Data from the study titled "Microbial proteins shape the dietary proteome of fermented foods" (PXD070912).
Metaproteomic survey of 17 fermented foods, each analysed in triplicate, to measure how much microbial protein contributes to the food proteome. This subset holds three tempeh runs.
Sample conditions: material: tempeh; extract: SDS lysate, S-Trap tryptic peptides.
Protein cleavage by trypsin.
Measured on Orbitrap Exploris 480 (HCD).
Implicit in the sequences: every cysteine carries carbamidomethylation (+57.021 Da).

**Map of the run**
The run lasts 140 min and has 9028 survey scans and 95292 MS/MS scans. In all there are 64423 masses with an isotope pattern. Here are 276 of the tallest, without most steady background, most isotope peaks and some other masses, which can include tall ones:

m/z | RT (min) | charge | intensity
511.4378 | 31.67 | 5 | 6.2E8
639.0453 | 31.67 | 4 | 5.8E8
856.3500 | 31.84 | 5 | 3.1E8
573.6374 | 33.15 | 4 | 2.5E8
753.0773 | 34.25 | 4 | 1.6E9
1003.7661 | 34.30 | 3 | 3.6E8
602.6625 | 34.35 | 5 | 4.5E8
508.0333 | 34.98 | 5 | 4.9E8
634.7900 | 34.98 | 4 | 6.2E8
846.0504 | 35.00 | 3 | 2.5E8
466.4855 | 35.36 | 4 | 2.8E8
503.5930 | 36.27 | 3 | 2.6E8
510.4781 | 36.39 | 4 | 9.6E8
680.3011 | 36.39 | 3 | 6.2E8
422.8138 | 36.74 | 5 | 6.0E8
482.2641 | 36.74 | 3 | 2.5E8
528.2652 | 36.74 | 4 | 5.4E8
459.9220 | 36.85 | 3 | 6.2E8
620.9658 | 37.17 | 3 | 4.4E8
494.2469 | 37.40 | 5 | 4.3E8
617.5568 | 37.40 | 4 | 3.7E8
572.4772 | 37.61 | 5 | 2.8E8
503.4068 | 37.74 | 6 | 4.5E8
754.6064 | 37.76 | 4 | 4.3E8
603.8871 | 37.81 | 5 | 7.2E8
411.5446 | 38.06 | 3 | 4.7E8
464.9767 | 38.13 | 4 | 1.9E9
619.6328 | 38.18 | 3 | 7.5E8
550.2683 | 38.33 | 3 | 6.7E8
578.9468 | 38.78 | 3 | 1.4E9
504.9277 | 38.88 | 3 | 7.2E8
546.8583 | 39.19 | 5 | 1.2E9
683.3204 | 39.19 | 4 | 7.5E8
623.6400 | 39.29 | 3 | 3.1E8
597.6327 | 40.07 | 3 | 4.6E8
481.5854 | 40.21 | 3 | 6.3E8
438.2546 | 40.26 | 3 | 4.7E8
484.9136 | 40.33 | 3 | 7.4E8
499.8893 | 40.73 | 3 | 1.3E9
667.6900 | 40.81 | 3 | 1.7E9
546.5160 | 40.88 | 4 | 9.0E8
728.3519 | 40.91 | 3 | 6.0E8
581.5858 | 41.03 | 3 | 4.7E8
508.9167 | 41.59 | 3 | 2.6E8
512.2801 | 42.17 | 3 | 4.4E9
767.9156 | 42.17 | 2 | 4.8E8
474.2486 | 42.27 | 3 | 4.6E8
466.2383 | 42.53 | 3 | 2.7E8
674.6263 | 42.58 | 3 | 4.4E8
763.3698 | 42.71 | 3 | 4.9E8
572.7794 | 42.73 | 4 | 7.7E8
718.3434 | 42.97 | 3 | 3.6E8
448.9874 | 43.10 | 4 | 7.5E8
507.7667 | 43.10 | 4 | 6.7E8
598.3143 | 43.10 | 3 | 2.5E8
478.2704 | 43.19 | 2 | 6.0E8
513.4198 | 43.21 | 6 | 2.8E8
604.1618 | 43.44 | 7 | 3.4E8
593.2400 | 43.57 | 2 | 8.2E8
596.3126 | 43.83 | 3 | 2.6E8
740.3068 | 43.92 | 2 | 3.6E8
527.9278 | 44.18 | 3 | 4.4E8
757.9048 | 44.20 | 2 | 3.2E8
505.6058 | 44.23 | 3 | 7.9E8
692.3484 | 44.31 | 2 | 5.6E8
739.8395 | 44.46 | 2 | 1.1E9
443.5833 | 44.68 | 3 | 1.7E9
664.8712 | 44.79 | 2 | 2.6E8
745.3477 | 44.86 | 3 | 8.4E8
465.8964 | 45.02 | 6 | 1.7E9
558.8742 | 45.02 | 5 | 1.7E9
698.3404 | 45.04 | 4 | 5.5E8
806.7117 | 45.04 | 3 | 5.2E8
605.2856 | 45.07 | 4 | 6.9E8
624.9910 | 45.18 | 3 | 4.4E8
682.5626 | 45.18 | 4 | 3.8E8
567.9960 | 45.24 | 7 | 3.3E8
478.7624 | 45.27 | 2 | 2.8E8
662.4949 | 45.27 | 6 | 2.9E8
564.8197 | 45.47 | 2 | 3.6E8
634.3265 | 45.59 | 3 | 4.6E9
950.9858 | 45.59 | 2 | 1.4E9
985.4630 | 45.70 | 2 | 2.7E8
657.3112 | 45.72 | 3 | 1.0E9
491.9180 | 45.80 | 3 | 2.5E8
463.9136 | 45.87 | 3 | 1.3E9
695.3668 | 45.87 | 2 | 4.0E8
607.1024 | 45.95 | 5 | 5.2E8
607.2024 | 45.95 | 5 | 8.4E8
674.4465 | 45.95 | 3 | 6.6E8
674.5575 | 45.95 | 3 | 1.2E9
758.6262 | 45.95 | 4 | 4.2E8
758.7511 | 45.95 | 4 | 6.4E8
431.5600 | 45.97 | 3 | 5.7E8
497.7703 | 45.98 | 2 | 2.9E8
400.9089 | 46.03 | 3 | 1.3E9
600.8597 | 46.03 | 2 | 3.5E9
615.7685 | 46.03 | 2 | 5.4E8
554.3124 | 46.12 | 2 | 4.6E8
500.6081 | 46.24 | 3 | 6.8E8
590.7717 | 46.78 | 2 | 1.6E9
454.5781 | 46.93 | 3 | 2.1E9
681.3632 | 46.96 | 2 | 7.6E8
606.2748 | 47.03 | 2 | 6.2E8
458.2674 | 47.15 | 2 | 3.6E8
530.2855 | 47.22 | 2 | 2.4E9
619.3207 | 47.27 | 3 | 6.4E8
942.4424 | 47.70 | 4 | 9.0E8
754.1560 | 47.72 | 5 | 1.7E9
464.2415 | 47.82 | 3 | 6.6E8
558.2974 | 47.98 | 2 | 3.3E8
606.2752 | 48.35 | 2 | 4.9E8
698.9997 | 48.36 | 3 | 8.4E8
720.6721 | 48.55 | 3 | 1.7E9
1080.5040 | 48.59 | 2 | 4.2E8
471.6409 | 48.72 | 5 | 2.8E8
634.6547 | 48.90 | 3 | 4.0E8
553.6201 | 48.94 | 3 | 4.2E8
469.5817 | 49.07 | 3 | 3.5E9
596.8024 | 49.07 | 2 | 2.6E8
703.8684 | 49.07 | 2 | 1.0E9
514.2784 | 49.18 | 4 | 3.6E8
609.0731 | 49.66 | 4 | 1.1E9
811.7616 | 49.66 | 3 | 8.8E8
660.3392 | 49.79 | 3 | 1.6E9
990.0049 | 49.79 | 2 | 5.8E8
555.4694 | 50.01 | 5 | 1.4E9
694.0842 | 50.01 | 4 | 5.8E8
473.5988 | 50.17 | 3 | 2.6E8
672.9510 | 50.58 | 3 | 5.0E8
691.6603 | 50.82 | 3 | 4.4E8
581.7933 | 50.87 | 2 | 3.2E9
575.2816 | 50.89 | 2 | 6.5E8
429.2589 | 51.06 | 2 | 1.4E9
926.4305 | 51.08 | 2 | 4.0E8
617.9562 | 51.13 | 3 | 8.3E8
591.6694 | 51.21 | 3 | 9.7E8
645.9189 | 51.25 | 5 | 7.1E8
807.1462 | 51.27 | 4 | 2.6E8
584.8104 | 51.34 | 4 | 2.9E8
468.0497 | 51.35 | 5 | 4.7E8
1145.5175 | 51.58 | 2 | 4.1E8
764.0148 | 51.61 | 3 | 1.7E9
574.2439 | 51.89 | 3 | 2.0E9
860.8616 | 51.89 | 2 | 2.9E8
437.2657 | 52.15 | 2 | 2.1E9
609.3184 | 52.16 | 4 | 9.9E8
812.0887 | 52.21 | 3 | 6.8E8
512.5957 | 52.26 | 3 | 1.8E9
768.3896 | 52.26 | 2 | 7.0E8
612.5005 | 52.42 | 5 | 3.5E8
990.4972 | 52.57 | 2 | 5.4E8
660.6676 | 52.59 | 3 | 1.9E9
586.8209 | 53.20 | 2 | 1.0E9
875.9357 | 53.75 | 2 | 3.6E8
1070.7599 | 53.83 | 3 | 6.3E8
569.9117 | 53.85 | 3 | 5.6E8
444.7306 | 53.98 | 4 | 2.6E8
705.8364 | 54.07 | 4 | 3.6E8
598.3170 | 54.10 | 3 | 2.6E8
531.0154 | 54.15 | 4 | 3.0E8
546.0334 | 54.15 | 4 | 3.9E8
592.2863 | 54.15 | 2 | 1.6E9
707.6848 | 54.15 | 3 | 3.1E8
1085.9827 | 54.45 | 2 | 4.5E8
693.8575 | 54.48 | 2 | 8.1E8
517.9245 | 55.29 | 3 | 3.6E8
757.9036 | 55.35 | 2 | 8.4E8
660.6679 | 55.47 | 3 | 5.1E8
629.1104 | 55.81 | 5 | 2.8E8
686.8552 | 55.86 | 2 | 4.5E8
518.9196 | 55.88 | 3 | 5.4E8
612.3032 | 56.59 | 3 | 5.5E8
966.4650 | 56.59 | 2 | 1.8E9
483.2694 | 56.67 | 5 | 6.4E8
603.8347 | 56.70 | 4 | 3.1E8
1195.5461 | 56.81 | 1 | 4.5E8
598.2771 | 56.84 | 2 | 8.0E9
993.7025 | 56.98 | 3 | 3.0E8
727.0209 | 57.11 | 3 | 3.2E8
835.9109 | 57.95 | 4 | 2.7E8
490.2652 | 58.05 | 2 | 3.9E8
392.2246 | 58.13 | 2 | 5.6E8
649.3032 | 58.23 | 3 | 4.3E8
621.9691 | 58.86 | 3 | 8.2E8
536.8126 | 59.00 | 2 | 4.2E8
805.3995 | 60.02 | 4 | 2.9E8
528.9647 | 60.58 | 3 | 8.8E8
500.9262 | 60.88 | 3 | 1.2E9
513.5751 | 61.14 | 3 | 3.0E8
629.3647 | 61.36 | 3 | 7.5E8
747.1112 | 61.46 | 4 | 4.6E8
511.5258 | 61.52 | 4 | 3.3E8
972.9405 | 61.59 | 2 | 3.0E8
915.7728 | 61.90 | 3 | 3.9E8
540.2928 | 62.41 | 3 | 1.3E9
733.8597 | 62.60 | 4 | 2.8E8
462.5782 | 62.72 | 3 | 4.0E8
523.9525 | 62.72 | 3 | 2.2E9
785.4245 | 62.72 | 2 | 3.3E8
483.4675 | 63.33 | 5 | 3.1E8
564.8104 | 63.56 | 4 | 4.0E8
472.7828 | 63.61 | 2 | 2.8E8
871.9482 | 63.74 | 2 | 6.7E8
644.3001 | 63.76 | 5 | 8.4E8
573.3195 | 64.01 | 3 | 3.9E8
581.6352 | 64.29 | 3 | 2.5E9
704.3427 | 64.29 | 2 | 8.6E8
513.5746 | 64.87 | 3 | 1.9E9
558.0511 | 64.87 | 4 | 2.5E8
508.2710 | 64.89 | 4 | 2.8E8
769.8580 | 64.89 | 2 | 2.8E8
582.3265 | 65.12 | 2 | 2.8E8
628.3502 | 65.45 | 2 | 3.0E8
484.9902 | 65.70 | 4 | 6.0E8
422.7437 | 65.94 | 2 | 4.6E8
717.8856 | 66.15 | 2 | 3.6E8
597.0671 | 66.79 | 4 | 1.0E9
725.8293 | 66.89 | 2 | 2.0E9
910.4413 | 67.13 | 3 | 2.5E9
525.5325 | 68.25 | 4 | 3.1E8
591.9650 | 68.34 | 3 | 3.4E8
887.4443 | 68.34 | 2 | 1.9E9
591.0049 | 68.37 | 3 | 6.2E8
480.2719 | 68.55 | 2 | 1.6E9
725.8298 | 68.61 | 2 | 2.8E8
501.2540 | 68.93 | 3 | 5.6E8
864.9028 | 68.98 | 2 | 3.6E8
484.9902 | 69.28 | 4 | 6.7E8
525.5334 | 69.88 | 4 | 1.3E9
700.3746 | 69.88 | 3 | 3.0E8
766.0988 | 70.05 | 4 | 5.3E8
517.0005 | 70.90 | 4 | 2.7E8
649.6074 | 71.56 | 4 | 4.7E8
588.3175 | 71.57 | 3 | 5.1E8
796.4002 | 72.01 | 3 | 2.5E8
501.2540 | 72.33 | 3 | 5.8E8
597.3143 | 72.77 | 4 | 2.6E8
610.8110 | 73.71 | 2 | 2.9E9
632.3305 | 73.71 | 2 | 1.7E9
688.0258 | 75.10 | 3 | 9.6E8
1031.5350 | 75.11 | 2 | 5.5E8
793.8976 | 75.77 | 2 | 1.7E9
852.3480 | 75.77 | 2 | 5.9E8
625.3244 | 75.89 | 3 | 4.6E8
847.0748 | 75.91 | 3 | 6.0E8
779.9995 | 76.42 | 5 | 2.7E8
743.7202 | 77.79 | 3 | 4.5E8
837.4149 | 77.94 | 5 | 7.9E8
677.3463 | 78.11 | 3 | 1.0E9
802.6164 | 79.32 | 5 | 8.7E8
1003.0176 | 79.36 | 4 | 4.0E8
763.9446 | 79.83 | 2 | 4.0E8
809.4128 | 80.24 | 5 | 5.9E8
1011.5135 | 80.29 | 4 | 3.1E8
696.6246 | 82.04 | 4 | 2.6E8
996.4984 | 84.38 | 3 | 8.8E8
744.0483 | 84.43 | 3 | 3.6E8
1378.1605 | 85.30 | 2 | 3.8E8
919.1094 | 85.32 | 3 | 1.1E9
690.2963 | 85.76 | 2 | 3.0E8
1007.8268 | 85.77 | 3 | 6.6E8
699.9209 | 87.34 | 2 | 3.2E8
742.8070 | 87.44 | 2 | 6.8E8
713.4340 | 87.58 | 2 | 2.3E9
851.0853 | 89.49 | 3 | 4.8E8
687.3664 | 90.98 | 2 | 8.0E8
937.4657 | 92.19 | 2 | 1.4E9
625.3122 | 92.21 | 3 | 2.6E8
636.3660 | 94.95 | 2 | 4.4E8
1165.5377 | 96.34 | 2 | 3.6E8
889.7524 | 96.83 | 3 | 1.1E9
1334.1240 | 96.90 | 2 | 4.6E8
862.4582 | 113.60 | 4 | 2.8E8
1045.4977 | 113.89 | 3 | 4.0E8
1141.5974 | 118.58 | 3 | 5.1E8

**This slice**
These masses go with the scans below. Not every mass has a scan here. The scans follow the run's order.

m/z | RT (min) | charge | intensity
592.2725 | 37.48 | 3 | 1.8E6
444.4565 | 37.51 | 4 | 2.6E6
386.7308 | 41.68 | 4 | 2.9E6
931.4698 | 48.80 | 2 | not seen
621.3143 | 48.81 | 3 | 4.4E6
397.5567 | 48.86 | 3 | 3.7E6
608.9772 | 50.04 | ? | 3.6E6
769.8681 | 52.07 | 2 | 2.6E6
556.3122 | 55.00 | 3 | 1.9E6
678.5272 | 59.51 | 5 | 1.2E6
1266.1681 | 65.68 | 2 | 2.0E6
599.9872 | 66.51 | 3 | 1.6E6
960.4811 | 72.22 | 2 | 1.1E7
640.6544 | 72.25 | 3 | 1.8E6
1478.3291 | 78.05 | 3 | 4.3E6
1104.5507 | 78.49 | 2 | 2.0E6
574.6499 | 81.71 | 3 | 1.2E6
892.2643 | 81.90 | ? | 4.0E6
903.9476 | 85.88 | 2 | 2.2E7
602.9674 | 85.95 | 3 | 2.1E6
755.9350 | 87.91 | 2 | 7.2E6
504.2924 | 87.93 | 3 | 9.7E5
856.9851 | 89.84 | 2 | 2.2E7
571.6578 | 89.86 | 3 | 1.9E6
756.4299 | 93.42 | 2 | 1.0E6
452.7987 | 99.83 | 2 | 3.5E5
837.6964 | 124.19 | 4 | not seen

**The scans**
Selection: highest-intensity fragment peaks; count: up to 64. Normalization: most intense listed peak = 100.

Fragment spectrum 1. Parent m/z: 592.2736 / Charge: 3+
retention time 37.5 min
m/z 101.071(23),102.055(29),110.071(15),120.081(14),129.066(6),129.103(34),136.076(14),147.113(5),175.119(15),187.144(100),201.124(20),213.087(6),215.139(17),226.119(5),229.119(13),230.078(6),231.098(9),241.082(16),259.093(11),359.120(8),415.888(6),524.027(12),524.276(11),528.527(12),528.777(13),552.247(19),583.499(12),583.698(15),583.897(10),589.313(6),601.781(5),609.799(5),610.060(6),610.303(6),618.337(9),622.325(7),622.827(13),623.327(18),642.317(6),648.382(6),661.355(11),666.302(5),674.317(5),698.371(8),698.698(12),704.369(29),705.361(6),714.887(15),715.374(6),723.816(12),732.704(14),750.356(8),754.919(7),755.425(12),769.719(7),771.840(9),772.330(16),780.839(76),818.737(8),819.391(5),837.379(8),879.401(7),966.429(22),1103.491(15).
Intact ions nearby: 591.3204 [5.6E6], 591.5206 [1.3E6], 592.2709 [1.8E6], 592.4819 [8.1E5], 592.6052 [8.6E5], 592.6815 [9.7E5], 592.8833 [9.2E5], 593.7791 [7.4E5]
Annotation:
| m/z | ion |
|---|---|
| 175.119 | y1 |
| 750.356 | y6 |
| 879.401 | y7 |
| 966.429 | y8 |
| 1103.491 | y9 |
| 552.247 | y9^2+ |
| 601.781 | y10^2+ |
| 666.302 | y11^2+ |
| 723.816 | y12^2+ |
| 780.839 | y13^2+ |
| 837.379 | y14^2+ |
| 215.139 | b2 |
| 771.840 | y13-H2O^2+ |
| 772.330 | y13-NH3^2+ |
| 187.144 | a2 |
| 201.124 | int EV-CO |
| 213.087 | int ET-H2O |
| 229.119 | int EV |
| 230.078 | int ND |
| 231.098 | int ET |
| 359.120 | int NDE |
| 102.055 | immonium E |
| 110.071 | immonium H |
| 136.076 | immonium Y |
Suggested sequence: TLNDEVHSETSSHYR
Confidence: 0.99

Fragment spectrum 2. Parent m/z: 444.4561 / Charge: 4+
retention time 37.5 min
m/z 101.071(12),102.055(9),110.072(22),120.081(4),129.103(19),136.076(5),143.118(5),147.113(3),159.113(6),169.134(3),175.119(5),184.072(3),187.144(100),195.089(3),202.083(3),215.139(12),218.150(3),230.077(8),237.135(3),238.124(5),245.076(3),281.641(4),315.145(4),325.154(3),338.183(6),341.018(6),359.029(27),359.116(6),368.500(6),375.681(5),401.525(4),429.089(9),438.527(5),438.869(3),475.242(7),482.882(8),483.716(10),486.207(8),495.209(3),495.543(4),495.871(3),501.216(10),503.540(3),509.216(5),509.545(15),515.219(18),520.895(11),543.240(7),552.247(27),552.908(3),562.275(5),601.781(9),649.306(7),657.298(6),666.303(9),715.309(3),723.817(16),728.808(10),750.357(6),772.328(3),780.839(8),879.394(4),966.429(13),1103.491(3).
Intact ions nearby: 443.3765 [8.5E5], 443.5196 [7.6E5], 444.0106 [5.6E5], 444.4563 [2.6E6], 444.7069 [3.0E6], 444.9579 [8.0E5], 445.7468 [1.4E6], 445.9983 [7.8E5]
Same neutral mass as scan 1, in a different charge state and at about the same time. The peaks in common include that scan's y7, y8, y9, y9^2+, y10^2+, y11^2+, y12^2+ and y13^2+.
Annotation:
| m/z | ion |
|---|---|
| 175.119 | y1 |
| 338.183 | y2 |
| 475.242 | y3 |
| 238.124 | y3^2+ |
| 562.275 | y4 |
| 281.641 | y4^2+ |
| 649.306 | y5 |
| 325.154 | y5^2+ |
| 750.357 | y6 |
| 375.681 | y6^2+ |
| 879.394 | y7 |
| 966.429 | y8 |
| 483.716 | y8^2+ |
| 1103.491 | y9 |
| 552.247 | y9^2+ |
| 368.500 | y9^3+ |
| 601.781 | y10^2+ |
| 401.525 | y10^3+ |
| 666.303 | y11^2+ |
| 723.817 | y12^2+ |
| 482.882 | y12^3+ |
| 780.839 | y13^2+ |
| 520.895 | y13^3+ |
| 215.139 | b2 |
| 543.240 | y9-H2O^2+ |
| 657.298 | y11-H2O^2+ |
| 715.309 | y12-NH3^2+ |
| 772.328 | y13-NH3^2+ |
| 187.144 | a2 |
| 202.083 | int ND-CO |
| 230.077 | int ND |
| 237.135 | int VH |
| 245.076 | int DE |
| 102.055 | immonium E |
| 110.072 | immonium H |
| 136.076 | immonium Y |
Suggested sequence: TLNDEVHSETSSHYR
Confidence: 0.99

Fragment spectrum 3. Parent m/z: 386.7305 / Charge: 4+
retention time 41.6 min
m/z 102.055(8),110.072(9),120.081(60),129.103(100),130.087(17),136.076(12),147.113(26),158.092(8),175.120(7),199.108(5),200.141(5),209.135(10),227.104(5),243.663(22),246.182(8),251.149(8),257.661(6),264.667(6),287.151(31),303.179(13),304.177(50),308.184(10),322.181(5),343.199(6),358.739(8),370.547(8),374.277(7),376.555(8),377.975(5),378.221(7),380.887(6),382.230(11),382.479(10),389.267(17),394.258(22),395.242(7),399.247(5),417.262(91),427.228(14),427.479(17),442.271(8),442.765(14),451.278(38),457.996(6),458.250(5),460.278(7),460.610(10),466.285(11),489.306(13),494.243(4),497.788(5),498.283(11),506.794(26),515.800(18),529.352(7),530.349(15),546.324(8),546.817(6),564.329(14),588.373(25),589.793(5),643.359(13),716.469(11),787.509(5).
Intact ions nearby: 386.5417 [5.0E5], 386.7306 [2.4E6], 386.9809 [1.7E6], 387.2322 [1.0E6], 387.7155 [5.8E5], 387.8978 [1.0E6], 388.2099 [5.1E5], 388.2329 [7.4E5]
Annotation:
| m/z | ion |
|---|---|
| 147.113 | y1 |
| 246.182 | y2 |
| 374.277 | y3 |
| 489.306 | y4 |
| 588.373 | y5 |
| 716.469 | y6 |
| 358.739 | y6^2+ |
| 787.509 | y7 |
| 394.258 | y7^2+ |
| 451.278 | y8^2+ |
| 515.800 | y9^2+ |
| 564.329 | y10^2+ |
| 376.555 | y10^3+ |
| 466.285 | y12^3+ |
| 304.177 | b2 |
| 417.262 | b3 |
| 209.135 | b3^2+ |
| 257.661 | b4^2+ |
| 643.359 | b5 |
| 322.181 | b5^2+ |
| 129.103 | y1-H2O |
| 130.087 | y1-NH3 |
| 442.271 | y8-H2O^2+ |
| 442.765 | y8-NH3^2+ |
| 506.794 | y9-H2O^2+ |
| 287.151 | b2-NH3 |
| 399.247 | b3-H2O |
| 389.267 | a3 |
| 382.230 | precursor-H2O^4+ |
| 199.108 | int PE-CO |
| 200.141 | int AK |
| 227.104 | int PE |
| 343.199 | int KVD |
| 102.055 | immonium E |
| 120.081 | immonium F |
| 382.479 | precursor-H2O^4+ M+1 |
Suggested sequence: FRLPENAKVDKVK
Confidence: 0.99

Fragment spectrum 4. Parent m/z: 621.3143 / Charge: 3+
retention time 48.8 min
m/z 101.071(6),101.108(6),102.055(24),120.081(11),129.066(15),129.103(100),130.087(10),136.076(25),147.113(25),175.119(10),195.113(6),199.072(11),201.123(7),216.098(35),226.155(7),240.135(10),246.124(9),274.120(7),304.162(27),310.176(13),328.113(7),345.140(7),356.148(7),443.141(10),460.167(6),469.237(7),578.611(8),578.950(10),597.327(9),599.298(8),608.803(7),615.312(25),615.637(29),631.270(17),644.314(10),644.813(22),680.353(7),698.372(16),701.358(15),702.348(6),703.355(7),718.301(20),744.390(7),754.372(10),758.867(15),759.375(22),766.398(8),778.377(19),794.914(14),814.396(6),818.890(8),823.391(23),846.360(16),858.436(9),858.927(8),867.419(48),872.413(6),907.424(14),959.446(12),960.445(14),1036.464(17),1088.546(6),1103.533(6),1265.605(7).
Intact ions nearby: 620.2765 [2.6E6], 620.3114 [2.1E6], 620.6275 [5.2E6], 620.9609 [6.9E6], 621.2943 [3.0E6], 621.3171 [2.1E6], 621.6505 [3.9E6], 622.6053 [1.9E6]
Annotation:
| m/z | ion |
|---|---|
| 147.113 | y1 |
| 310.176 | y2 |
| 615.312 | y5 |
| 778.377 | y6 |
| 907.424 | y7 |
| 1036.464 | y8 |
| 1265.605 | y10 |
| 754.372 | y12^2+ |
| 818.890 | y13^2+ |
| 867.419 | y14^2+ |
| 578.611 | y14^3+ |
| 226.155 | b2 |
| 597.327 | b5 |
| 698.372 | b6 |
| 129.103 | y1-H2O |
| 130.087 | y1-NH3 |
| 101.108 | a1 |
| 615.637 | precursor-NH3^3+ |
| 356.148 | int PEE |
| 102.055 | immonium E |
| 120.081 | immonium F |
| 136.076 | immonium Y |
| 578.950 | y14^3+ M+1 |
Suggested sequence: KPEEITKEEYSAFYK
Confidence: 0.99

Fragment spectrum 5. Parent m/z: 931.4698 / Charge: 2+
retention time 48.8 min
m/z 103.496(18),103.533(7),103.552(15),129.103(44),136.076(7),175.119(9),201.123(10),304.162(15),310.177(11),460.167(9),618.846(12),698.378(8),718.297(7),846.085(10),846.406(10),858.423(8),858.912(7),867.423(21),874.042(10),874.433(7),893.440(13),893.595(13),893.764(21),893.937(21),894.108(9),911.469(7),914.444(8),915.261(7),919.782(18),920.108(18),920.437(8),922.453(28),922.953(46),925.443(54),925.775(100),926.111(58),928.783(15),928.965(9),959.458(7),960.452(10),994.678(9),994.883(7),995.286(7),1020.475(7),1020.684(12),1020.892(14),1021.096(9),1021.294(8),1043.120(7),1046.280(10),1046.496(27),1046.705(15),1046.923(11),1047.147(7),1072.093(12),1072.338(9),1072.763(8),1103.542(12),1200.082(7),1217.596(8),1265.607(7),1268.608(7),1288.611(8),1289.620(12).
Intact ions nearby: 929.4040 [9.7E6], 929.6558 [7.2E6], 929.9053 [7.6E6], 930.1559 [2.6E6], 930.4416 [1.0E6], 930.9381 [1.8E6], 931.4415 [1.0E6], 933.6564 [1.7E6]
The same neutral mass as scan 4, at another charge and at about the same time. The peaks in common include scan 4's b6, y2, y10 and y14^2+.
Annotation:
| m/z | ion |
|---|---|
| 310.177 | y2 |
| 1265.607 | y10 |
| 867.423 | y14^2+ |
| 698.378 | b6 |
| 858.423 | b14^2+ |
| 129.103 | y1-H2O |
| 858.912 | y14-NH3^2+ |
| 922.453 | precursor-H2O^2+ |
| 922.953 | precursor-NH3^2+ |
| 136.076 | immonium Y |
Suggested sequence: KPEEITKEEYSAFYK
Confidence: 0.90

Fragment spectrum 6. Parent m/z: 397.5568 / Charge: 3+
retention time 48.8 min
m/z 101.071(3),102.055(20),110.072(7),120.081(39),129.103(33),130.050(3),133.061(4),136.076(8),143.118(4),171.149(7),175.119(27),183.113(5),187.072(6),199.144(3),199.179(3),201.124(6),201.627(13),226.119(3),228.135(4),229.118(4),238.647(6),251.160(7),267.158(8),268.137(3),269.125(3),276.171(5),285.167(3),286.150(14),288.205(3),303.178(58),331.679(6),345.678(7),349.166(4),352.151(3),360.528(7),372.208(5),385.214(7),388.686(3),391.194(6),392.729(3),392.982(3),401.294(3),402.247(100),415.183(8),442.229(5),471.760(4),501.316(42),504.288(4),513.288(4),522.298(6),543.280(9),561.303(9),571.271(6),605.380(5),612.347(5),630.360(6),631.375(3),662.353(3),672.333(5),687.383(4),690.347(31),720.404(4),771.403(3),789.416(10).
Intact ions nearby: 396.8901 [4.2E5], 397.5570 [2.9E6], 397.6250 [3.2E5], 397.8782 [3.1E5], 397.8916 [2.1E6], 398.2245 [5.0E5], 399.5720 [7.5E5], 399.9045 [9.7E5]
Annotation:
| m/z | ion |
|---|---|
| 175.119 | y1 |
| 303.178 | y2 |
| 402.247 | y3 |
| 201.627 | y3^2+ |
| 501.316 | y4 |
| 251.160 | y4^2+ |
| 630.360 | y5 |
| 687.383 | y6 |
| 522.298 | y9^2+ |
| 276.171 | b2 |
| 391.194 | b3 |
| 504.288 | b4 |
| 561.303 | b5 |
| 690.347 | b6 |
| 345.678 | b6^2+ |
| 789.416 | b7 |
| 285.167 | y2-H2O |
| 286.150 | y2-NH3 |
| 612.347 | y5-H2O |
| 513.288 | y9-H2O^2+ |
| 672.333 | b6-H2O |
| 771.403 | b7-H2O |
| 662.353 | a6 |
| 171.149 | int VV-CO |
| 187.072 | int GE |
| 199.144 | int VV |
| 201.124 | int DL-CO |
| 228.135 | int VQ |
| 229.118 | int DL |
| 415.183 | int DLGE |
| 101.071 | immonium Q |
| 102.055 | immonium E |
| 120.081 | immonium F |
Suggested sequence: FKDLGEVVQR
Confidence: 0.99

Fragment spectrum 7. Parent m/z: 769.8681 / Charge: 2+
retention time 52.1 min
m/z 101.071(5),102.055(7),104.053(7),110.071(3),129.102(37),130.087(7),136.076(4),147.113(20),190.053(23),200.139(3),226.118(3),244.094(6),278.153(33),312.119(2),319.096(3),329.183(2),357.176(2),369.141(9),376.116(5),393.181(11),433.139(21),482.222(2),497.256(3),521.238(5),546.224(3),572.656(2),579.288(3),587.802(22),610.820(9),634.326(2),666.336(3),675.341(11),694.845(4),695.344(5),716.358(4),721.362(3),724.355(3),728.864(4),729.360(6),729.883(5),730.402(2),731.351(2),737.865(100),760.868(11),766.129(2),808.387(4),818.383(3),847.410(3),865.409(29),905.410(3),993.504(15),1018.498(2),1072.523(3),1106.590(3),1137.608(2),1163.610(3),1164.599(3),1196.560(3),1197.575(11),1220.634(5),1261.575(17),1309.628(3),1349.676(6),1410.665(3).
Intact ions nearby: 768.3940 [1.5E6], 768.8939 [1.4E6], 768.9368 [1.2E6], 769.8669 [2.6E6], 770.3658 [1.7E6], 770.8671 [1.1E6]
Annotation:
| m/z | ion |
|---|---|
| 147.113 | y1 |
| 278.153 | y2 |
| 393.181 | y3 |
| 521.238 | y4 |
| 634.326 | y5 |
| 721.362 | y6 |
| 808.387 | y7 |
| 865.409 | y8 |
| 993.504 | y9 |
| 497.256 | y9^2+ |
| 1106.590 | y10 |
| 1163.610 | y11 |
| 1220.634 | y12 |
| 610.820 | y12^2+ |
| 1349.676 | y13 |
| 675.341 | y13^2+ |
| 190.053 | b1 |
| 319.096 | b2 |
| 376.116 | b3 |
| 433.139 | b4 |
| 546.224 | b5 |
| 905.410 | b9 |
| 1018.498 | b10 |
| 1261.575 | b12 |
| 129.102 | y1-H2O |
| 130.087 | y1-NH3 |
| 666.336 | y13-H2O^2+ |
| 312.119 | b3-CH4SO |
| 369.141 | b4-CH4SO |
| 482.222 | b5-CH4SO |
| 1197.575 | b12-CH4SO |
| 737.865 | precursor-CH4SO^2+ |
| 244.094 | int QD |
| 329.183 | int SLQ |
| 357.176 | int LQD |
| 101.071 | immonium Q |
| 102.055 | immonium E |
| 104.053 | immonium M |
Suggested sequence: (ac)-M(ox)EGGLKGSSLQDMK
Confidence: 0.99

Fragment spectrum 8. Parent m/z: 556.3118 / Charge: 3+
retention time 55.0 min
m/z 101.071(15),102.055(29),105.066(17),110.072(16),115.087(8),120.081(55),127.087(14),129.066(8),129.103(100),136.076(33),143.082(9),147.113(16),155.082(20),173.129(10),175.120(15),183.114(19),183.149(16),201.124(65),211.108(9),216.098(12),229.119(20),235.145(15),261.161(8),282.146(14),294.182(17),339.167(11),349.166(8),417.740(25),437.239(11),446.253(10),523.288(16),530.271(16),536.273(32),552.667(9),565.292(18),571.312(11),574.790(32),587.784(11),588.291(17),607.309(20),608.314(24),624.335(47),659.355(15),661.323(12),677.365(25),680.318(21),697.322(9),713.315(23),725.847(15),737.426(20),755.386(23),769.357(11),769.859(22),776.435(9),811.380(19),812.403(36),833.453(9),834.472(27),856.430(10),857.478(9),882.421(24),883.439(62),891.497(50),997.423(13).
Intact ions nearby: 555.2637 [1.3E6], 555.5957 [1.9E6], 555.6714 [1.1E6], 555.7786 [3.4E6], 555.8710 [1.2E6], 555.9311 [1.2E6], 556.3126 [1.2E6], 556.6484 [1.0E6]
Annotation:
| m/z | ion |
|---|---|
| 147.113 | y1 |
| 523.288 | y4 |
| 624.335 | y5 |
| 737.426 | y6 |
| 834.472 | y7 |
| 417.740 | y7^2+ |
| 891.497 | y8 |
| 446.253 | y8^2+ |
| 677.365 | b6 |
| 776.435 | b7 |
| 833.453 | b8 |
| 129.103 | y1-H2O |
| 607.309 | y5-NH3 |
| 437.239 | y8-H2O^2+ |
| 659.355 | b6-H2O |
| 235.145 | a2 |
| 101.071 | immonium Q |
| 120.081 | immonium F |
| 136.076 | immonium Y |
Suggested sequence: VYKGQTVGPLTFQTK
Confidence: 0.99

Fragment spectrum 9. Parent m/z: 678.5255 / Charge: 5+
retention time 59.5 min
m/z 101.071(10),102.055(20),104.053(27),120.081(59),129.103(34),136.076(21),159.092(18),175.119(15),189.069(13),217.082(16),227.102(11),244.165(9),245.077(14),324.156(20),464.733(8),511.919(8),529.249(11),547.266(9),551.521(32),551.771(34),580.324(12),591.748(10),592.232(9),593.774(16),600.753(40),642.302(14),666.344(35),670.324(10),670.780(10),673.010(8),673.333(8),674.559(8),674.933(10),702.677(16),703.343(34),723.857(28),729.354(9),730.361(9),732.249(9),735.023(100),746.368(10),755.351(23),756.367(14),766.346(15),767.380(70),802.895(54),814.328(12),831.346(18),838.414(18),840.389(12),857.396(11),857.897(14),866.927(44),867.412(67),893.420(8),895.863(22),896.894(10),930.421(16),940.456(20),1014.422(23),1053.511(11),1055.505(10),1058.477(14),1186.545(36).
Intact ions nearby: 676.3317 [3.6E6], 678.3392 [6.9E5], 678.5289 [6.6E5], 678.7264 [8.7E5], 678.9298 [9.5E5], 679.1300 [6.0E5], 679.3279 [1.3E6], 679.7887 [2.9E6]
Annotation:
| m/z | ion |
|---|---|
| 175.119 | y1 |
| 580.324 | y10^2+ |
| 666.344 | y12^2+ |
| 723.857 | y13^2+ |
| 767.380 | y14^2+ |
| 511.919 | y14^3+ |
| 802.895 | y15^2+ |
| 838.414 | y16^2+ |
| 866.927 | y17^2+ |
| 940.456 | y18^2+ |
| 670.324 | y19^3+ |
| 1053.511 | y20^2+ |
| 702.677 | y20^3+ |
| 735.023 | y21^3+ |
| 189.069 | b2 |
| 703.343 | b7 |
| 464.733 | b9^2+ |
| 529.249 | b10^2+ |
| 1186.545 | b11 |
| 593.774 | b11^2+ |
| 642.302 | b12^2+ |
| 755.351 | b14^2+ |
| 857.396 | b16^2+ |
| 674.933 | precursor-H2O^5+ |
| 217.082 | int SE |
| 227.102 | int EP |
| 324.156 | int EPP |
| 101.071 | immonium Q |
| 102.055 | immonium E |
| 104.053 | immonium M |
| 120.081 | immonium F |
| 857.897 | b16^2+ M+1 |
Suggested sequence: MGLGKSEPQEEPPEFGAASDGDADRNMVLGKR
Confidence: 0.99

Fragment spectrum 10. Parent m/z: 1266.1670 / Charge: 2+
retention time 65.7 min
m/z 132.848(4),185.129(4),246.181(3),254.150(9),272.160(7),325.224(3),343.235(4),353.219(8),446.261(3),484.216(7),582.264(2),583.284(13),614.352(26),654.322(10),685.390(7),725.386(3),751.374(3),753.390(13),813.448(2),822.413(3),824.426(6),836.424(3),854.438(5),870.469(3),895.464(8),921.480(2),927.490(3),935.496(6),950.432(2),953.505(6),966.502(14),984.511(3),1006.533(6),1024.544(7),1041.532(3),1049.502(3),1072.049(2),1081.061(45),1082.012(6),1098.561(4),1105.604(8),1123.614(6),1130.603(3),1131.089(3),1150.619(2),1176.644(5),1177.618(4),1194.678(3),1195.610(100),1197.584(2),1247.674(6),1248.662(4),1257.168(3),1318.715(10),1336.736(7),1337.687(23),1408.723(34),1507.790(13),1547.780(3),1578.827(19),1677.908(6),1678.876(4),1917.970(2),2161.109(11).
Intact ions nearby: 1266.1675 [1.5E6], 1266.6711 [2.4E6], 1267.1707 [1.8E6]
Annotation:
| m/z | ion |
|---|---|
| 246.181 | y2 |
| 446.261 | y4 |
| 614.352 | y6 |
| 685.390 | y7 |
| 813.448 | y9 |
| 870.469 | y10 |
| 927.490 | y11 |
| 984.511 | y12 |
| 1041.532 | y13 |
| 1098.561 | y14 |
| 1195.610 | y15 |
| 1337.687 | y17 |
| 1408.723 | y18 |
| 1507.790 | y19 |
| 1578.827 | y20 |
| 1677.908 | y21 |
| 2161.109 | y28 |
| 1081.061 | y28^2+ |
| 185.129 | b2 |
| 272.160 | b3 |
| 854.438 | b11 |
| 953.505 | b12 |
| 1024.544 | b13 |
| 1123.614 | b14 |
| 1336.736 | b17 |
| 1917.970 | b26 |
| 966.502 | y12-H2O |
| 1072.049 | y28-H2O^2+ |
| 254.150 | b3-H2O |
| 353.219 | b4-H2O |
| 836.424 | b11-H2O |
| 935.496 | b12-H2O |
| 1006.533 | b13-H2O |
| 1105.604 | b14-H2O |
| 1176.644 | b15-H2O |
| 1247.674 | b16-H2O |
| 1318.715 | b17-H2O |
| 1257.168 | precursor-H2O^2+ |
Suggested sequence: LASVPSGGGGAVAVAAAPGGGGGGAAPAAEVK
Confidence: 0.99

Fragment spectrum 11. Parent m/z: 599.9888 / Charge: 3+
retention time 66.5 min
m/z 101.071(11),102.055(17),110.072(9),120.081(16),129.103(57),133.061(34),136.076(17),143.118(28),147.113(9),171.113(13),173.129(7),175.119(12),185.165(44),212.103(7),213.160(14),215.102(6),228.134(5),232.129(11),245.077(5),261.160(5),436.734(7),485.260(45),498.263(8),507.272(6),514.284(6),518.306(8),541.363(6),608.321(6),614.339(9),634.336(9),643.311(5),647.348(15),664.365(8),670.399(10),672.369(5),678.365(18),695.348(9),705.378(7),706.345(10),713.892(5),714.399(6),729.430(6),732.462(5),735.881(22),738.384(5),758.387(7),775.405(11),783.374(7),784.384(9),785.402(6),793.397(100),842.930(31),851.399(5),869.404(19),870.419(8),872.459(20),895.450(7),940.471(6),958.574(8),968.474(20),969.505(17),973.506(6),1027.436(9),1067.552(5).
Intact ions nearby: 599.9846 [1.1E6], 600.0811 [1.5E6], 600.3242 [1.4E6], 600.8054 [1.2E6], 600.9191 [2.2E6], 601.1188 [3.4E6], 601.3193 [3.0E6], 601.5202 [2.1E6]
Annotation:
| m/z | ion |
|---|---|
| 175.119 | y1 |
| 541.363 | y4 |
| 670.399 | y5 |
| 514.284 | y8^2+ |
| 614.339 | y10^2+ |
| 678.365 | y11^2+ |
| 735.881 | y12^2+ |
| 793.397 | y13^2+ |
| 842.930 | y14^2+ |
| 213.160 | b2 |
| 784.384 | y13-H2O^2+ |
| 185.165 | a2 |
| 101.071 | immonium Q |
| 102.055 | immonium E |
Suggested sequence: IVDDQSILEDEPRLR
Confidence: 0.90

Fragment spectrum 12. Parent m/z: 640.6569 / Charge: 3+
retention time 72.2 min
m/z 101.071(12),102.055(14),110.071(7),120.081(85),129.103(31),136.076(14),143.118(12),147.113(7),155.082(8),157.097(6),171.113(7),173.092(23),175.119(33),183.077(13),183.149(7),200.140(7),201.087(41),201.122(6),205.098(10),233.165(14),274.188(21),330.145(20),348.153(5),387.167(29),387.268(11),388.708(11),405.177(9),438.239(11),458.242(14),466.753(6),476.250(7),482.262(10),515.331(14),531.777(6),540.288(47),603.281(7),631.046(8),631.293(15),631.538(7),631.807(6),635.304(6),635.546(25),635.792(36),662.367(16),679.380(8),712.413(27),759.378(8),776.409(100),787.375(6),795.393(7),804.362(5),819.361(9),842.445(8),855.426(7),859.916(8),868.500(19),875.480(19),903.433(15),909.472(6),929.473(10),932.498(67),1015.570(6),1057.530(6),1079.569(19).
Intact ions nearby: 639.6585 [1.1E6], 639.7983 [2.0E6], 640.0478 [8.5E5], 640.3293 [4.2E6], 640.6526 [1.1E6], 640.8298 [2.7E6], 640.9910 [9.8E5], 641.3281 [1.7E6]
Annotation:
| m/z | ion |
|---|---|
| 147.113 | y1 |
| 438.239 | y4 |
| 679.380 | y6 |
| 842.445 | y7 |
| 929.473 | y8 |
| 1057.530 | y9 |
| 129.103 | y1-H2O |
| 233.165 | a2 |
| 101.071 | immonium Q |
| 120.081 | immonium F |
| 136.076 | immonium Y |
Suggested sequence: FLSSTQAQQSYLQGFSK
Confidence: 0.85

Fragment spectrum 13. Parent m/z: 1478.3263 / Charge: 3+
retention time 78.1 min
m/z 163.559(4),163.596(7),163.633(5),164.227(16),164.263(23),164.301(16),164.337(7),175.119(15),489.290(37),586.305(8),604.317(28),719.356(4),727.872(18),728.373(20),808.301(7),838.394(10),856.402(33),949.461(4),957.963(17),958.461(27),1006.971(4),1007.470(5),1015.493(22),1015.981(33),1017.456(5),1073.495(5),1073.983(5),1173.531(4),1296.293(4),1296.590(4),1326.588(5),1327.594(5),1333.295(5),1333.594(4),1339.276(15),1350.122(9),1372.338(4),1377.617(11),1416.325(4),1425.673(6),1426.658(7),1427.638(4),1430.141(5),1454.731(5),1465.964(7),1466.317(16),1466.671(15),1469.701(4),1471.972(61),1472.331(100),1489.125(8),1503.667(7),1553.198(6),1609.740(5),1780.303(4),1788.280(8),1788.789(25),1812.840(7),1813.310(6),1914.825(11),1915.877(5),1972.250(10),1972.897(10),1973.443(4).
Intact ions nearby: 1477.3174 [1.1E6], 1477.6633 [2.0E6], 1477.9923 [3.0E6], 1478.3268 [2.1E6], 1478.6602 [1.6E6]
Annotation:
| m/z | ion |
|---|---|
| 175.119 | y1 |
| 489.290 | y4 |
| 604.317 | y5 |
| 856.402 | y7 |
| 1454.731 | y13 |
| 727.872 | y13^2+ |
| 957.963 | y17^2+ |
| 586.305 | y5-H2O |
| 838.394 | y7-H2O |
| 1780.303 | b31-H2O^2+ |
| 1472.331 | precursor-H2O^3+ |
| 728.373 | y13^2+ M+1 |
| 958.461 | y17^2+ M+1 |
Suggested sequence: VSDDEFNNYKLVFCTQQAEDDKCGDIGISIDHDDGTRR
Confidence: 0.60

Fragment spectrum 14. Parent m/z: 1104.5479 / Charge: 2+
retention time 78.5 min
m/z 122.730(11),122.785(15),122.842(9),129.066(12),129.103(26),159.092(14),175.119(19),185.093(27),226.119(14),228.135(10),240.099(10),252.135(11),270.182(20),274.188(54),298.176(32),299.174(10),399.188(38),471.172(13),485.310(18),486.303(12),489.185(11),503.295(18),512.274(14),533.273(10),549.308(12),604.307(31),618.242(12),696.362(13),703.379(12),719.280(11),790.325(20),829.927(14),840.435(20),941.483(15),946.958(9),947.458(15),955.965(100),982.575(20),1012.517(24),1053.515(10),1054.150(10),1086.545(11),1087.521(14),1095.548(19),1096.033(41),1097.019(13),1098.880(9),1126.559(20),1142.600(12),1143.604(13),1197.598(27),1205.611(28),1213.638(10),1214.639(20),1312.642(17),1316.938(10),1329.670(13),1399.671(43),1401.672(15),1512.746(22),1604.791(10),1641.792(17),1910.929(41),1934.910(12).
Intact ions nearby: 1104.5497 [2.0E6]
Annotation:
| m/z | ion |
|---|---|
| 175.119 | y1 |
| 274.188 | y2 |
| 533.273 | y5 |
| 604.307 | y6 |
| 703.379 | y7 |
| 840.435 | y8 |
| 941.483 | y9 |
| 1012.517 | y10 |
| 1126.559 | y11 |
| 1197.598 | y12 |
| 1312.642 | y13 |
| 1399.671 | y14 |
| 1512.746 | y15 |
| 1641.792 | y16 |
| 1910.929 | y19 |
| 955.965 | y19^2+ |
| 185.093 | b2 |
| 298.176 | b3 |
| 696.362 | b7 |
| 1604.791 | b16 |
| 1934.910 | b20 |
| 946.958 | y19-H2O^2+ |
| 947.458 | y19-NH3^2+ |
| 549.308 | b6-H2O |
| 270.182 | a3 |
| 1095.548 | precursor-H2O^2+ |
| 1096.033 | precursor-NH3^2+ |
| 399.188 | int PTAE |
| 512.274 | int PTAEL |
Suggested sequence: (ac)-AALPTAELSDANATHVASGDVR
Confidence: 0.99

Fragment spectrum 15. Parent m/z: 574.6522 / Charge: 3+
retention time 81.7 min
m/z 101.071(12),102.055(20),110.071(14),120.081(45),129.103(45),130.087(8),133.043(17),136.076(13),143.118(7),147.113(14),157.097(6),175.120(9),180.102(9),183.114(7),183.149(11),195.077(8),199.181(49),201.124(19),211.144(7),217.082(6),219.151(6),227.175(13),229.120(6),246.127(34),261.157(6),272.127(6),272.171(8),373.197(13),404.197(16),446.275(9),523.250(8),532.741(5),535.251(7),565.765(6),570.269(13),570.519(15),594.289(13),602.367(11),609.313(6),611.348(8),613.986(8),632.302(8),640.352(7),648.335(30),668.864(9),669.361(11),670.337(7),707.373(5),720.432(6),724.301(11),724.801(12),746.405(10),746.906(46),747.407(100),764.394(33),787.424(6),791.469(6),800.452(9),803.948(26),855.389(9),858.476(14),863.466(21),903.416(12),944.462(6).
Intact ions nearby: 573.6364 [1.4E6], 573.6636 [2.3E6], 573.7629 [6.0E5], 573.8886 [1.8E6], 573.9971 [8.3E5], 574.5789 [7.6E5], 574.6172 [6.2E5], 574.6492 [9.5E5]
Annotation:
| m/z | ion |
|---|---|
| 147.113 | y1 |
| 261.157 | y2 |
| 523.250 | y4 |
| 594.289 | y5 |
| 707.373 | y6 |
| 764.394 | y7 |
| 863.466 | y8 |
| 803.948 | y14^2+ |
| 535.251 | b4 |
| 648.335 | b5 |
| 373.197 | b6^2+ |
| 858.476 | b7 |
| 129.103 | y1-H2O |
| 130.087 | y1-NH3 |
| 102.055 | immonium E |
| 120.081 | immonium F |
| 136.076 | immonium Y |
Suggested sequence: NKEYIPIVGLADFNK isolated at M+1
Confidence: 0.99

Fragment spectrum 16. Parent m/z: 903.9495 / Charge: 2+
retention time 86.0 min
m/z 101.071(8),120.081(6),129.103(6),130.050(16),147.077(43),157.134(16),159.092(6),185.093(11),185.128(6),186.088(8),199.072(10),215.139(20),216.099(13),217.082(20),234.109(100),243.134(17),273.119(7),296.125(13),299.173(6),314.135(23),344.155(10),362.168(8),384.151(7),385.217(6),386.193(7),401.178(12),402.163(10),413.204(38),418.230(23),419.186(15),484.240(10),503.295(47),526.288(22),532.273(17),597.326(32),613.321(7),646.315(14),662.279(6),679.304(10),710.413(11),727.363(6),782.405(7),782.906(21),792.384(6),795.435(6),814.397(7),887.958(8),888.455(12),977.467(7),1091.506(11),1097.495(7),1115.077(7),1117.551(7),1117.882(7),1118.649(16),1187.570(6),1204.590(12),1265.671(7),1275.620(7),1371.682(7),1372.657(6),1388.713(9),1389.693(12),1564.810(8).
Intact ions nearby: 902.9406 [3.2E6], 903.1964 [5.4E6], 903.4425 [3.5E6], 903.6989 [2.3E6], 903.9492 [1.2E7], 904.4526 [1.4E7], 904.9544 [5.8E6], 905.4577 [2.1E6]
Annotation:
| m/z | ion |
|---|---|
| 147.077 | y1 |
| 234.109 | y2 |
| 362.168 | y3 |
| 419.186 | y4 |
| 532.273 | y5 |
| 646.315 | y6 |
| 1097.495 | y10 |
| 185.128 | b2 |
| 597.326 | b6 |
| 710.413 | b7 |
| 1275.620 | b12 |
| 1388.713 | b13 |
| 130.050 | y1-NH3 |
| 216.099 | y2-H2O |
| 217.082 | y2-NH3 |
| 344.155 | y3-H2O |
| 401.178 | y4-H2O |
| 402.163 | y4-NH3 |
| 1371.682 | b13-NH3 |
| 157.134 | a2 |
| 185.093 | int PS |
| 186.088 | int GQ |
| 273.119 | int GQS |
| 296.125 | int PSE-H2O |
| 299.173 | int LGQ |
| 314.135 | int PSE |
| 413.204 | int PSEV |
| 526.288 | int PSEVL |
| 613.321 | int PSEVLS |
| 101.071 | immonium Q |
Suggested sequence: AIPSEVLSNSYNLGQSQ
Confidence: 0.99

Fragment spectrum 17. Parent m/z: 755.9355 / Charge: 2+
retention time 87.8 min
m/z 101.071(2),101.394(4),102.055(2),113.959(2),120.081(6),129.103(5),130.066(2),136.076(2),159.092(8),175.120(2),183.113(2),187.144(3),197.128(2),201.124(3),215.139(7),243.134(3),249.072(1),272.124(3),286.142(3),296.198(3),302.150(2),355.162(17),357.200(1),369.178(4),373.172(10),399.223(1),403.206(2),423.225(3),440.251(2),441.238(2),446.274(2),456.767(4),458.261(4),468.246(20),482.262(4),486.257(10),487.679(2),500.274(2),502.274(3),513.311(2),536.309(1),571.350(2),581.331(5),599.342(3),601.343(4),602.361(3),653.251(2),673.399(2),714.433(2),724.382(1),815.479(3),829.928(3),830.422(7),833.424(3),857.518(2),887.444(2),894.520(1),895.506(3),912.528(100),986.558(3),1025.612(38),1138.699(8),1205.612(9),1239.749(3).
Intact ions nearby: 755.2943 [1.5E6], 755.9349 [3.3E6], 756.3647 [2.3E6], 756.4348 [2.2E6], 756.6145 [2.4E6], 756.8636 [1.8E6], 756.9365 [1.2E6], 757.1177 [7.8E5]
Annotation:
| m/z | ion |
|---|---|
| 175.120 | y1 |
| 403.206 | y3 |
| 502.274 | y4 |
| 601.343 | y5 |
| 714.433 | y6 |
| 815.479 | y7 |
| 912.528 | y8 |
| 456.767 | y8^2+ |
| 1025.612 | y9 |
| 513.311 | y9^2+ |
| 1138.699 | y10 |
| 1239.749 | y11 |
| 272.124 | b3 |
| 373.172 | b4 |
| 486.257 | b5 |
| 599.342 | b6 |
| 894.520 | y8-H2O |
| 895.506 | y8-NH3 |
| 355.162 | b4-H2O |
| 468.246 | b5-H2O |
| 581.331 | b6-H2O |
| 458.261 | a5 |
| 571.350 | a6 |
| 183.113 | int VT-H2O |
| 187.144 | int TI-CO |
| 197.128 | int TI-H2O |
| 201.124 | int VT |
| 215.139 | int TI |
Suggested sequence: GDVTILPTLVVNNR
Confidence: 0.99
Apparently also in the isolation window: IESEGGFIETWNPNNKPFQCAGVALSR (4+), giving b2 243.134, y4 446.274, y6 602.361, y7 673.399, y11 1205.612

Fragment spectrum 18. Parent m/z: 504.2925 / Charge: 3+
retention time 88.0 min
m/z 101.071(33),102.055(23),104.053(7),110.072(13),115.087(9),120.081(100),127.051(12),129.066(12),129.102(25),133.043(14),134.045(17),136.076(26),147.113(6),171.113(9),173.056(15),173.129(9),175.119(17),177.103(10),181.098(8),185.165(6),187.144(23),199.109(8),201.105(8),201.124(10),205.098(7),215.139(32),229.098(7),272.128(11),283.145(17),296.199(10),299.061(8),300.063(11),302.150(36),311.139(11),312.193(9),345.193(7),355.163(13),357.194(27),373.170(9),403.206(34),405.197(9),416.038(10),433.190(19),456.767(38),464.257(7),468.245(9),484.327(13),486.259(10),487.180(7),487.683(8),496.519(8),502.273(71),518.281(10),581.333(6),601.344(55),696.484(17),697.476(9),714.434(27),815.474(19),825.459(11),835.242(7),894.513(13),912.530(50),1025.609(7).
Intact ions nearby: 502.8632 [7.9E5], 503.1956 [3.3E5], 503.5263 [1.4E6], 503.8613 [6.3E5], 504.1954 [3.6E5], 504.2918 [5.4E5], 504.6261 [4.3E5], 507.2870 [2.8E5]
Same neutral mass as scan 17, at another charge and at about the same time. Recurring here: scan 17's y3, y4, y5, y6, y7, y8, y8^2+ and y9.
Annotation:
| m/z | ion |
|---|---|
| 175.119 | y1 |
| 403.206 | y3 |
| 502.273 | y4 |
| 601.344 | y5 |
| 714.434 | y6 |
| 815.474 | y7 |
| 912.530 | y8 |
| 456.767 | y8^2+ |
| 1025.609 | y9 |
| 173.056 | b2 |
| 272.128 | b3 |
| 373.170 | b4 |
| 486.259 | b5 |
| 894.513 | y8-H2O |
| 355.163 | b4-H2O |
| 468.245 | b5-H2O |
| 581.333 | b6-H2O |
| 312.193 | int LPT |
Suggested sequence: GDVTILPTLVVNNR
Confidence: 0.99

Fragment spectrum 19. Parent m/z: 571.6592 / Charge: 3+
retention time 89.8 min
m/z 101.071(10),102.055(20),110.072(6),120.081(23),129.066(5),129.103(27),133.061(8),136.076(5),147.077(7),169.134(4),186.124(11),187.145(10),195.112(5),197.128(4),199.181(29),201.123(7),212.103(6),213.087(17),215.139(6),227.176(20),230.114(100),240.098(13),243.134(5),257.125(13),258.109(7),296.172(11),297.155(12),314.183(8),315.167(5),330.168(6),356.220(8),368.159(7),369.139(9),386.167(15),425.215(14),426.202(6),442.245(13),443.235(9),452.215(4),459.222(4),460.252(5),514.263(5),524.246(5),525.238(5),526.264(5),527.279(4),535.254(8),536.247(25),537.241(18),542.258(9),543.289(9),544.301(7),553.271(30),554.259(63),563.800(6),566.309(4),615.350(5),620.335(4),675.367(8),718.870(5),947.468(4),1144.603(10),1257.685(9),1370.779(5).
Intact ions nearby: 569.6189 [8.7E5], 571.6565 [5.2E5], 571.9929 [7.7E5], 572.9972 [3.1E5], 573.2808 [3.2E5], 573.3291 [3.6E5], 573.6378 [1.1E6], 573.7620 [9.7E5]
Annotation:
| m/z | ion |
|---|---|
| 133.061 | y1 |
| 230.114 | y2 |
| 227.176 | b2 |
| 356.220 | b3 |
| 1144.603 | b10 |
| 1257.685 | b11 |
| 1370.779 | b12 |
| 212.103 | y2-H2O |
| 213.087 | y2-NH3 |
| 563.800 | b10-H2O^2+ |
| 199.181 | a2 |
| 102.055 | immonium E |
| 120.081 | immonium F |
Suggested sequence: ILEFNSKPNTLLLPN
Confidence: 0.99

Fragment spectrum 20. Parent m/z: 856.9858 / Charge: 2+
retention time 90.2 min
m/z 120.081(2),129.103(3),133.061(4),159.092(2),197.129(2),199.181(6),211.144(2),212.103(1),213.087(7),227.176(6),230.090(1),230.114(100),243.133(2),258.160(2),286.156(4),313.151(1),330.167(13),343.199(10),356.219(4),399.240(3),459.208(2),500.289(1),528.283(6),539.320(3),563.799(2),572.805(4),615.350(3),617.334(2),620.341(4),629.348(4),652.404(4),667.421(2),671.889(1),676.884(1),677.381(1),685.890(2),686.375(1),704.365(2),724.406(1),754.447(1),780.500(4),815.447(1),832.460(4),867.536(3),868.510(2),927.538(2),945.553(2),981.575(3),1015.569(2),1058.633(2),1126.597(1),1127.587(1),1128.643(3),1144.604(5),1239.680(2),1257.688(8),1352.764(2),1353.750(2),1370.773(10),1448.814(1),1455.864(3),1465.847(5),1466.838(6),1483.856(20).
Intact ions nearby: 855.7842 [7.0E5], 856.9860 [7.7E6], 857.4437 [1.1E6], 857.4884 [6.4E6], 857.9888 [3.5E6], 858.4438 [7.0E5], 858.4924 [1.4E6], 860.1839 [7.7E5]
Same neutral mass as scan 19, in a different charge state and at about the same time. Shared peaks include scan 19's b2, b3, b10, b11, b12, y1 and y2.
Annotation:
| m/z | ion |
|---|---|
| 133.061 | y1 |
| 230.114 | y2 |
| 343.199 | y3 |
| 227.176 | b2 |
| 356.219 | b3 |
| 617.334 | b5 |
| 704.365 | b6 |
| 832.460 | b7 |
| 1144.604 | b10 |
| 572.805 | b10^2+ |
| 1257.688 | b11 |
| 629.348 | b11^2+ |
| 1370.773 | b12 |
| 685.890 | b12^2+ |
| 1483.856 | b13 |
| 212.103 | y2-H2O |
| 213.087 | y2-NH3 |
| 652.404 | y6-H2O |
| 1126.597 | b10-H2O |
| 1127.587 | b10-NH3 |
| 563.799 | b10-H2O^2+ |
| 1239.680 | b11-H2O |
| 620.341 | b11-H2O^2+ |
| 1352.764 | b12-H2O |
| 1353.750 | b12-NH3 |
| 676.884 | b12-H2O^2+ |
| 677.381 | b12-NH3^2+ |
| 1465.847 | b13-H2O |
| 1466.838 | b13-NH3 |
| 199.181 | a2 |
| 1455.864 | a13 |
| 211.144 | int LP |
| 243.133 | int LE |
| 313.151 | int PNT |
| 539.320 | int PNTLL |
| 120.081 | immonium F |
Suggested sequence: ILEFNSKPNTLLLPN
Confidence: 0.99

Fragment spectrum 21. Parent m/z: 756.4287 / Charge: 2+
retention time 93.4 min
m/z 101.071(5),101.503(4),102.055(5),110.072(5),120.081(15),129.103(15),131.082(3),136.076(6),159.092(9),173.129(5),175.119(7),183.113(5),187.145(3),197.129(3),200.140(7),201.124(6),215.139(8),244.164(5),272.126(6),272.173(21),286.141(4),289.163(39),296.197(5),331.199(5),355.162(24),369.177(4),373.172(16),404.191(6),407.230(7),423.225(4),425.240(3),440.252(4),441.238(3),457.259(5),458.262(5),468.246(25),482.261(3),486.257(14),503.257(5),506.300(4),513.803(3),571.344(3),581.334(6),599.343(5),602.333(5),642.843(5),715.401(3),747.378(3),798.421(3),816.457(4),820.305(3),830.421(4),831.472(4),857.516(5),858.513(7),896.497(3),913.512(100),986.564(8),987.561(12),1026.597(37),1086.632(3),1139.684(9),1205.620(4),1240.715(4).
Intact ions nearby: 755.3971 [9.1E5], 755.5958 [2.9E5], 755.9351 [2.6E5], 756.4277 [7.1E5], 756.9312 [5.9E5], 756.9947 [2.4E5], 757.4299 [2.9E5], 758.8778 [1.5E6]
Against scan 17, the neutral mass is about 0.99 Da heavier. Recurring here: that scan's b3, b4, b5, b6 and y1. Moved by the same mass: scan 17's y3 to 404.191, y4 to 503.257, y5 to 602.333, y7 to 816.457, y8 to 913.512.
Annotation:
| m/z | ion |
|---|---|
| 175.119 | y1 |
| 289.163 | y2 |
| 404.191 | y3 |
| 503.257 | y4 |
| 602.333 | y5 |
| 715.401 | y6 |
| 816.457 | y7 |
| 913.512 | y8 |
| 457.259 | y8^2+ |
| 1026.597 | y9 |
| 513.803 | y9^2+ |
| 1139.684 | y10 |
| 1240.715 | y11 |
| 272.126 | b3 |
| 373.172 | b4 |
| 486.257 | b5 |
| 599.343 | b6 |
| 896.497 | y8-NH3 |
| 355.162 | b4-H2O |
| 468.246 | b5-H2O |
| 581.334 | b6-H2O |
| 458.262 | a5 |
| 571.344 | a6 |
| 173.129 | int VT-CO |
| 183.113 | int VT-H2O |
| 187.145 | int TI-CO |
| 197.129 | int TI-H2O |
| 201.124 | int VT |
| 215.139 | int TI |
Suggested sequence: GDVTILPTLVVN(deam)NR
Confidence: 0.98

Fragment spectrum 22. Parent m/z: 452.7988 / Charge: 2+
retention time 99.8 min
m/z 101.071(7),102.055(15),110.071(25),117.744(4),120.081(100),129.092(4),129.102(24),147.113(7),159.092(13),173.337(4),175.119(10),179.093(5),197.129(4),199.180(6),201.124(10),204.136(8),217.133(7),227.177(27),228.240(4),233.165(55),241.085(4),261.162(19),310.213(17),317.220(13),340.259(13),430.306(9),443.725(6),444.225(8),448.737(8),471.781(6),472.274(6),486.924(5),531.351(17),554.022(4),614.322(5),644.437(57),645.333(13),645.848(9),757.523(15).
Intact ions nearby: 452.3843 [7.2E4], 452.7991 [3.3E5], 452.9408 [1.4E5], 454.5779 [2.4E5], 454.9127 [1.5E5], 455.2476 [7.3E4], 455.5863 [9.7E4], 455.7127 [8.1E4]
Annotation:
| m/z | ion |
|---|---|
| 147.113 | y1 |
| 204.136 | y2 |
| 317.220 | y3 |
| 430.306 | y4 |
| 531.351 | y5 |
| 644.437 | y6 |
| 757.523 | y7 |
| 261.162 | b2 |
| 129.102 | y1-H2O |
| 233.165 | a2 |
| 199.180 | int LL-CO |
| 227.177 | int LL |
| 120.081 | immonium F |
Suggested sequence: FLLTLLGK
Confidence: 0.99

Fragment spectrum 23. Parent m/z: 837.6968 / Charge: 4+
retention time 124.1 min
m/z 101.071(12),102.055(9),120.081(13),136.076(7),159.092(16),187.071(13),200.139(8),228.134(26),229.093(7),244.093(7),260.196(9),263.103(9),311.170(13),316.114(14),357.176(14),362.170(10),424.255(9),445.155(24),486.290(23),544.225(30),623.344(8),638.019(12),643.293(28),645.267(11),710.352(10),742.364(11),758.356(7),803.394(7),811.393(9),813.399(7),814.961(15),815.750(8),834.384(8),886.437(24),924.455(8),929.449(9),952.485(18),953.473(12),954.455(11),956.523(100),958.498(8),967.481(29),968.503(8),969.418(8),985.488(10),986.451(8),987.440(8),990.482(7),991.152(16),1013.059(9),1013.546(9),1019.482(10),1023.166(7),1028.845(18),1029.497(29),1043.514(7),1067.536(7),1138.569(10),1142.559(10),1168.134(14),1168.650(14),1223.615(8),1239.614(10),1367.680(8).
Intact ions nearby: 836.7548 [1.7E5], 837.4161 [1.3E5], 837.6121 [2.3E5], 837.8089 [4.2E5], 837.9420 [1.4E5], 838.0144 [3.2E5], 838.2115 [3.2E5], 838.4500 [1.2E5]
Annotation:
| m/z | ion |
|---|---|
| 814.961 | y14^2+ |
| 956.523 | y17^2+ |
| 638.019 | y17^3+ |
| 1013.059 | y18^2+ |
| 187.071 | b2 |
| 316.114 | b3 |
| 445.155 | b4 |
| 544.225 | b5 |
| 643.293 | b6 |
| 742.364 | b7 |
| 813.399 | b8 |
| 200.139 | y3-NH3^2+ |
| 102.055 | a1 |
| 311.170 | int PAAA |
| 424.255 | int PAAAI |
| 101.071 | immonium Q |
Suggested sequence: (ac)-SGEEVVVAAEPAAAIPGEPMDIMTALQLVLRK
Confidence: 0.90
Apparently also in the isolation window: LNECQLNNLNALEPDHRVESEGGLIQTWNSQHPELK (5+), giving b2 228.134, y2 260.196, b3 357.176, y4 486.290, b5 645.267, y8 952.485, y9 1138.569, y10 1239.614

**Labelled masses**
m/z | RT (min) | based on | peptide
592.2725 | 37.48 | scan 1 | TLNDEVHSETSSHYR
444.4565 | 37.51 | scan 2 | TLNDEVHSETSSHYR
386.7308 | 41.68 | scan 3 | FRLPENAKVDKVK
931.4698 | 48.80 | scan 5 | KPEEITKEEYSAFYK
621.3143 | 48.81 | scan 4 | KPEEITKEEYSAFYK
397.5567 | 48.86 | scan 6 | FKDLGEVVQR
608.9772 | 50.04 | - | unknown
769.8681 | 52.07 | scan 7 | (ac)-M(ox)EGGLKGSSLQDMK
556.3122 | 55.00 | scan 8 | VYKGQTVGPLTFQTK
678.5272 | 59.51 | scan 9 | MGLGKSEPQEEPPEFGAASDGDADRNMVLGKR
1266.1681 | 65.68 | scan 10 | LASVPSGGGGAVAVAAAPGGGGGGAAPAAEVK
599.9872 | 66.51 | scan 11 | IVDDQSILEDEPRLR
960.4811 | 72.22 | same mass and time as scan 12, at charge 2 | FLSSTQAQQSYLQGFSK
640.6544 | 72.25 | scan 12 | FLSSTQAQQSYLQGFSK
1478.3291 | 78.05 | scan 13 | VSDDEFNNYKLVFCTQQAEDDKCGDIGISIDHDDGTRR (uncertain)
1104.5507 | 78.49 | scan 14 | (ac)-AALPTAELSDANATHVASGDVR
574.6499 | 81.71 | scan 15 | NKEYIPIVGLADFNK isolated at M+1
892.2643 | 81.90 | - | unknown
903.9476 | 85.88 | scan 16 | AIPSEVLSNSYNLGQSQ
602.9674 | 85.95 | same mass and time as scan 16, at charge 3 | AIPSEVLSNSYNLGQSQ
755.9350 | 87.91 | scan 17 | GDVTILPTLVVNNR
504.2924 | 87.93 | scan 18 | GDVTILPTLVVNNR
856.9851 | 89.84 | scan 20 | ILEFNSKPNTLLLPN
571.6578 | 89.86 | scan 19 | ILEFNSKPNTLLLPN
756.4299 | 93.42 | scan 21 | GDVTILPTLVVN(deam)NR
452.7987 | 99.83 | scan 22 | FLLTLLGK
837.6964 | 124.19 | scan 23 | (ac)-SGEEVVVAAEPAAAIPGEPMDIMTALQLVLRK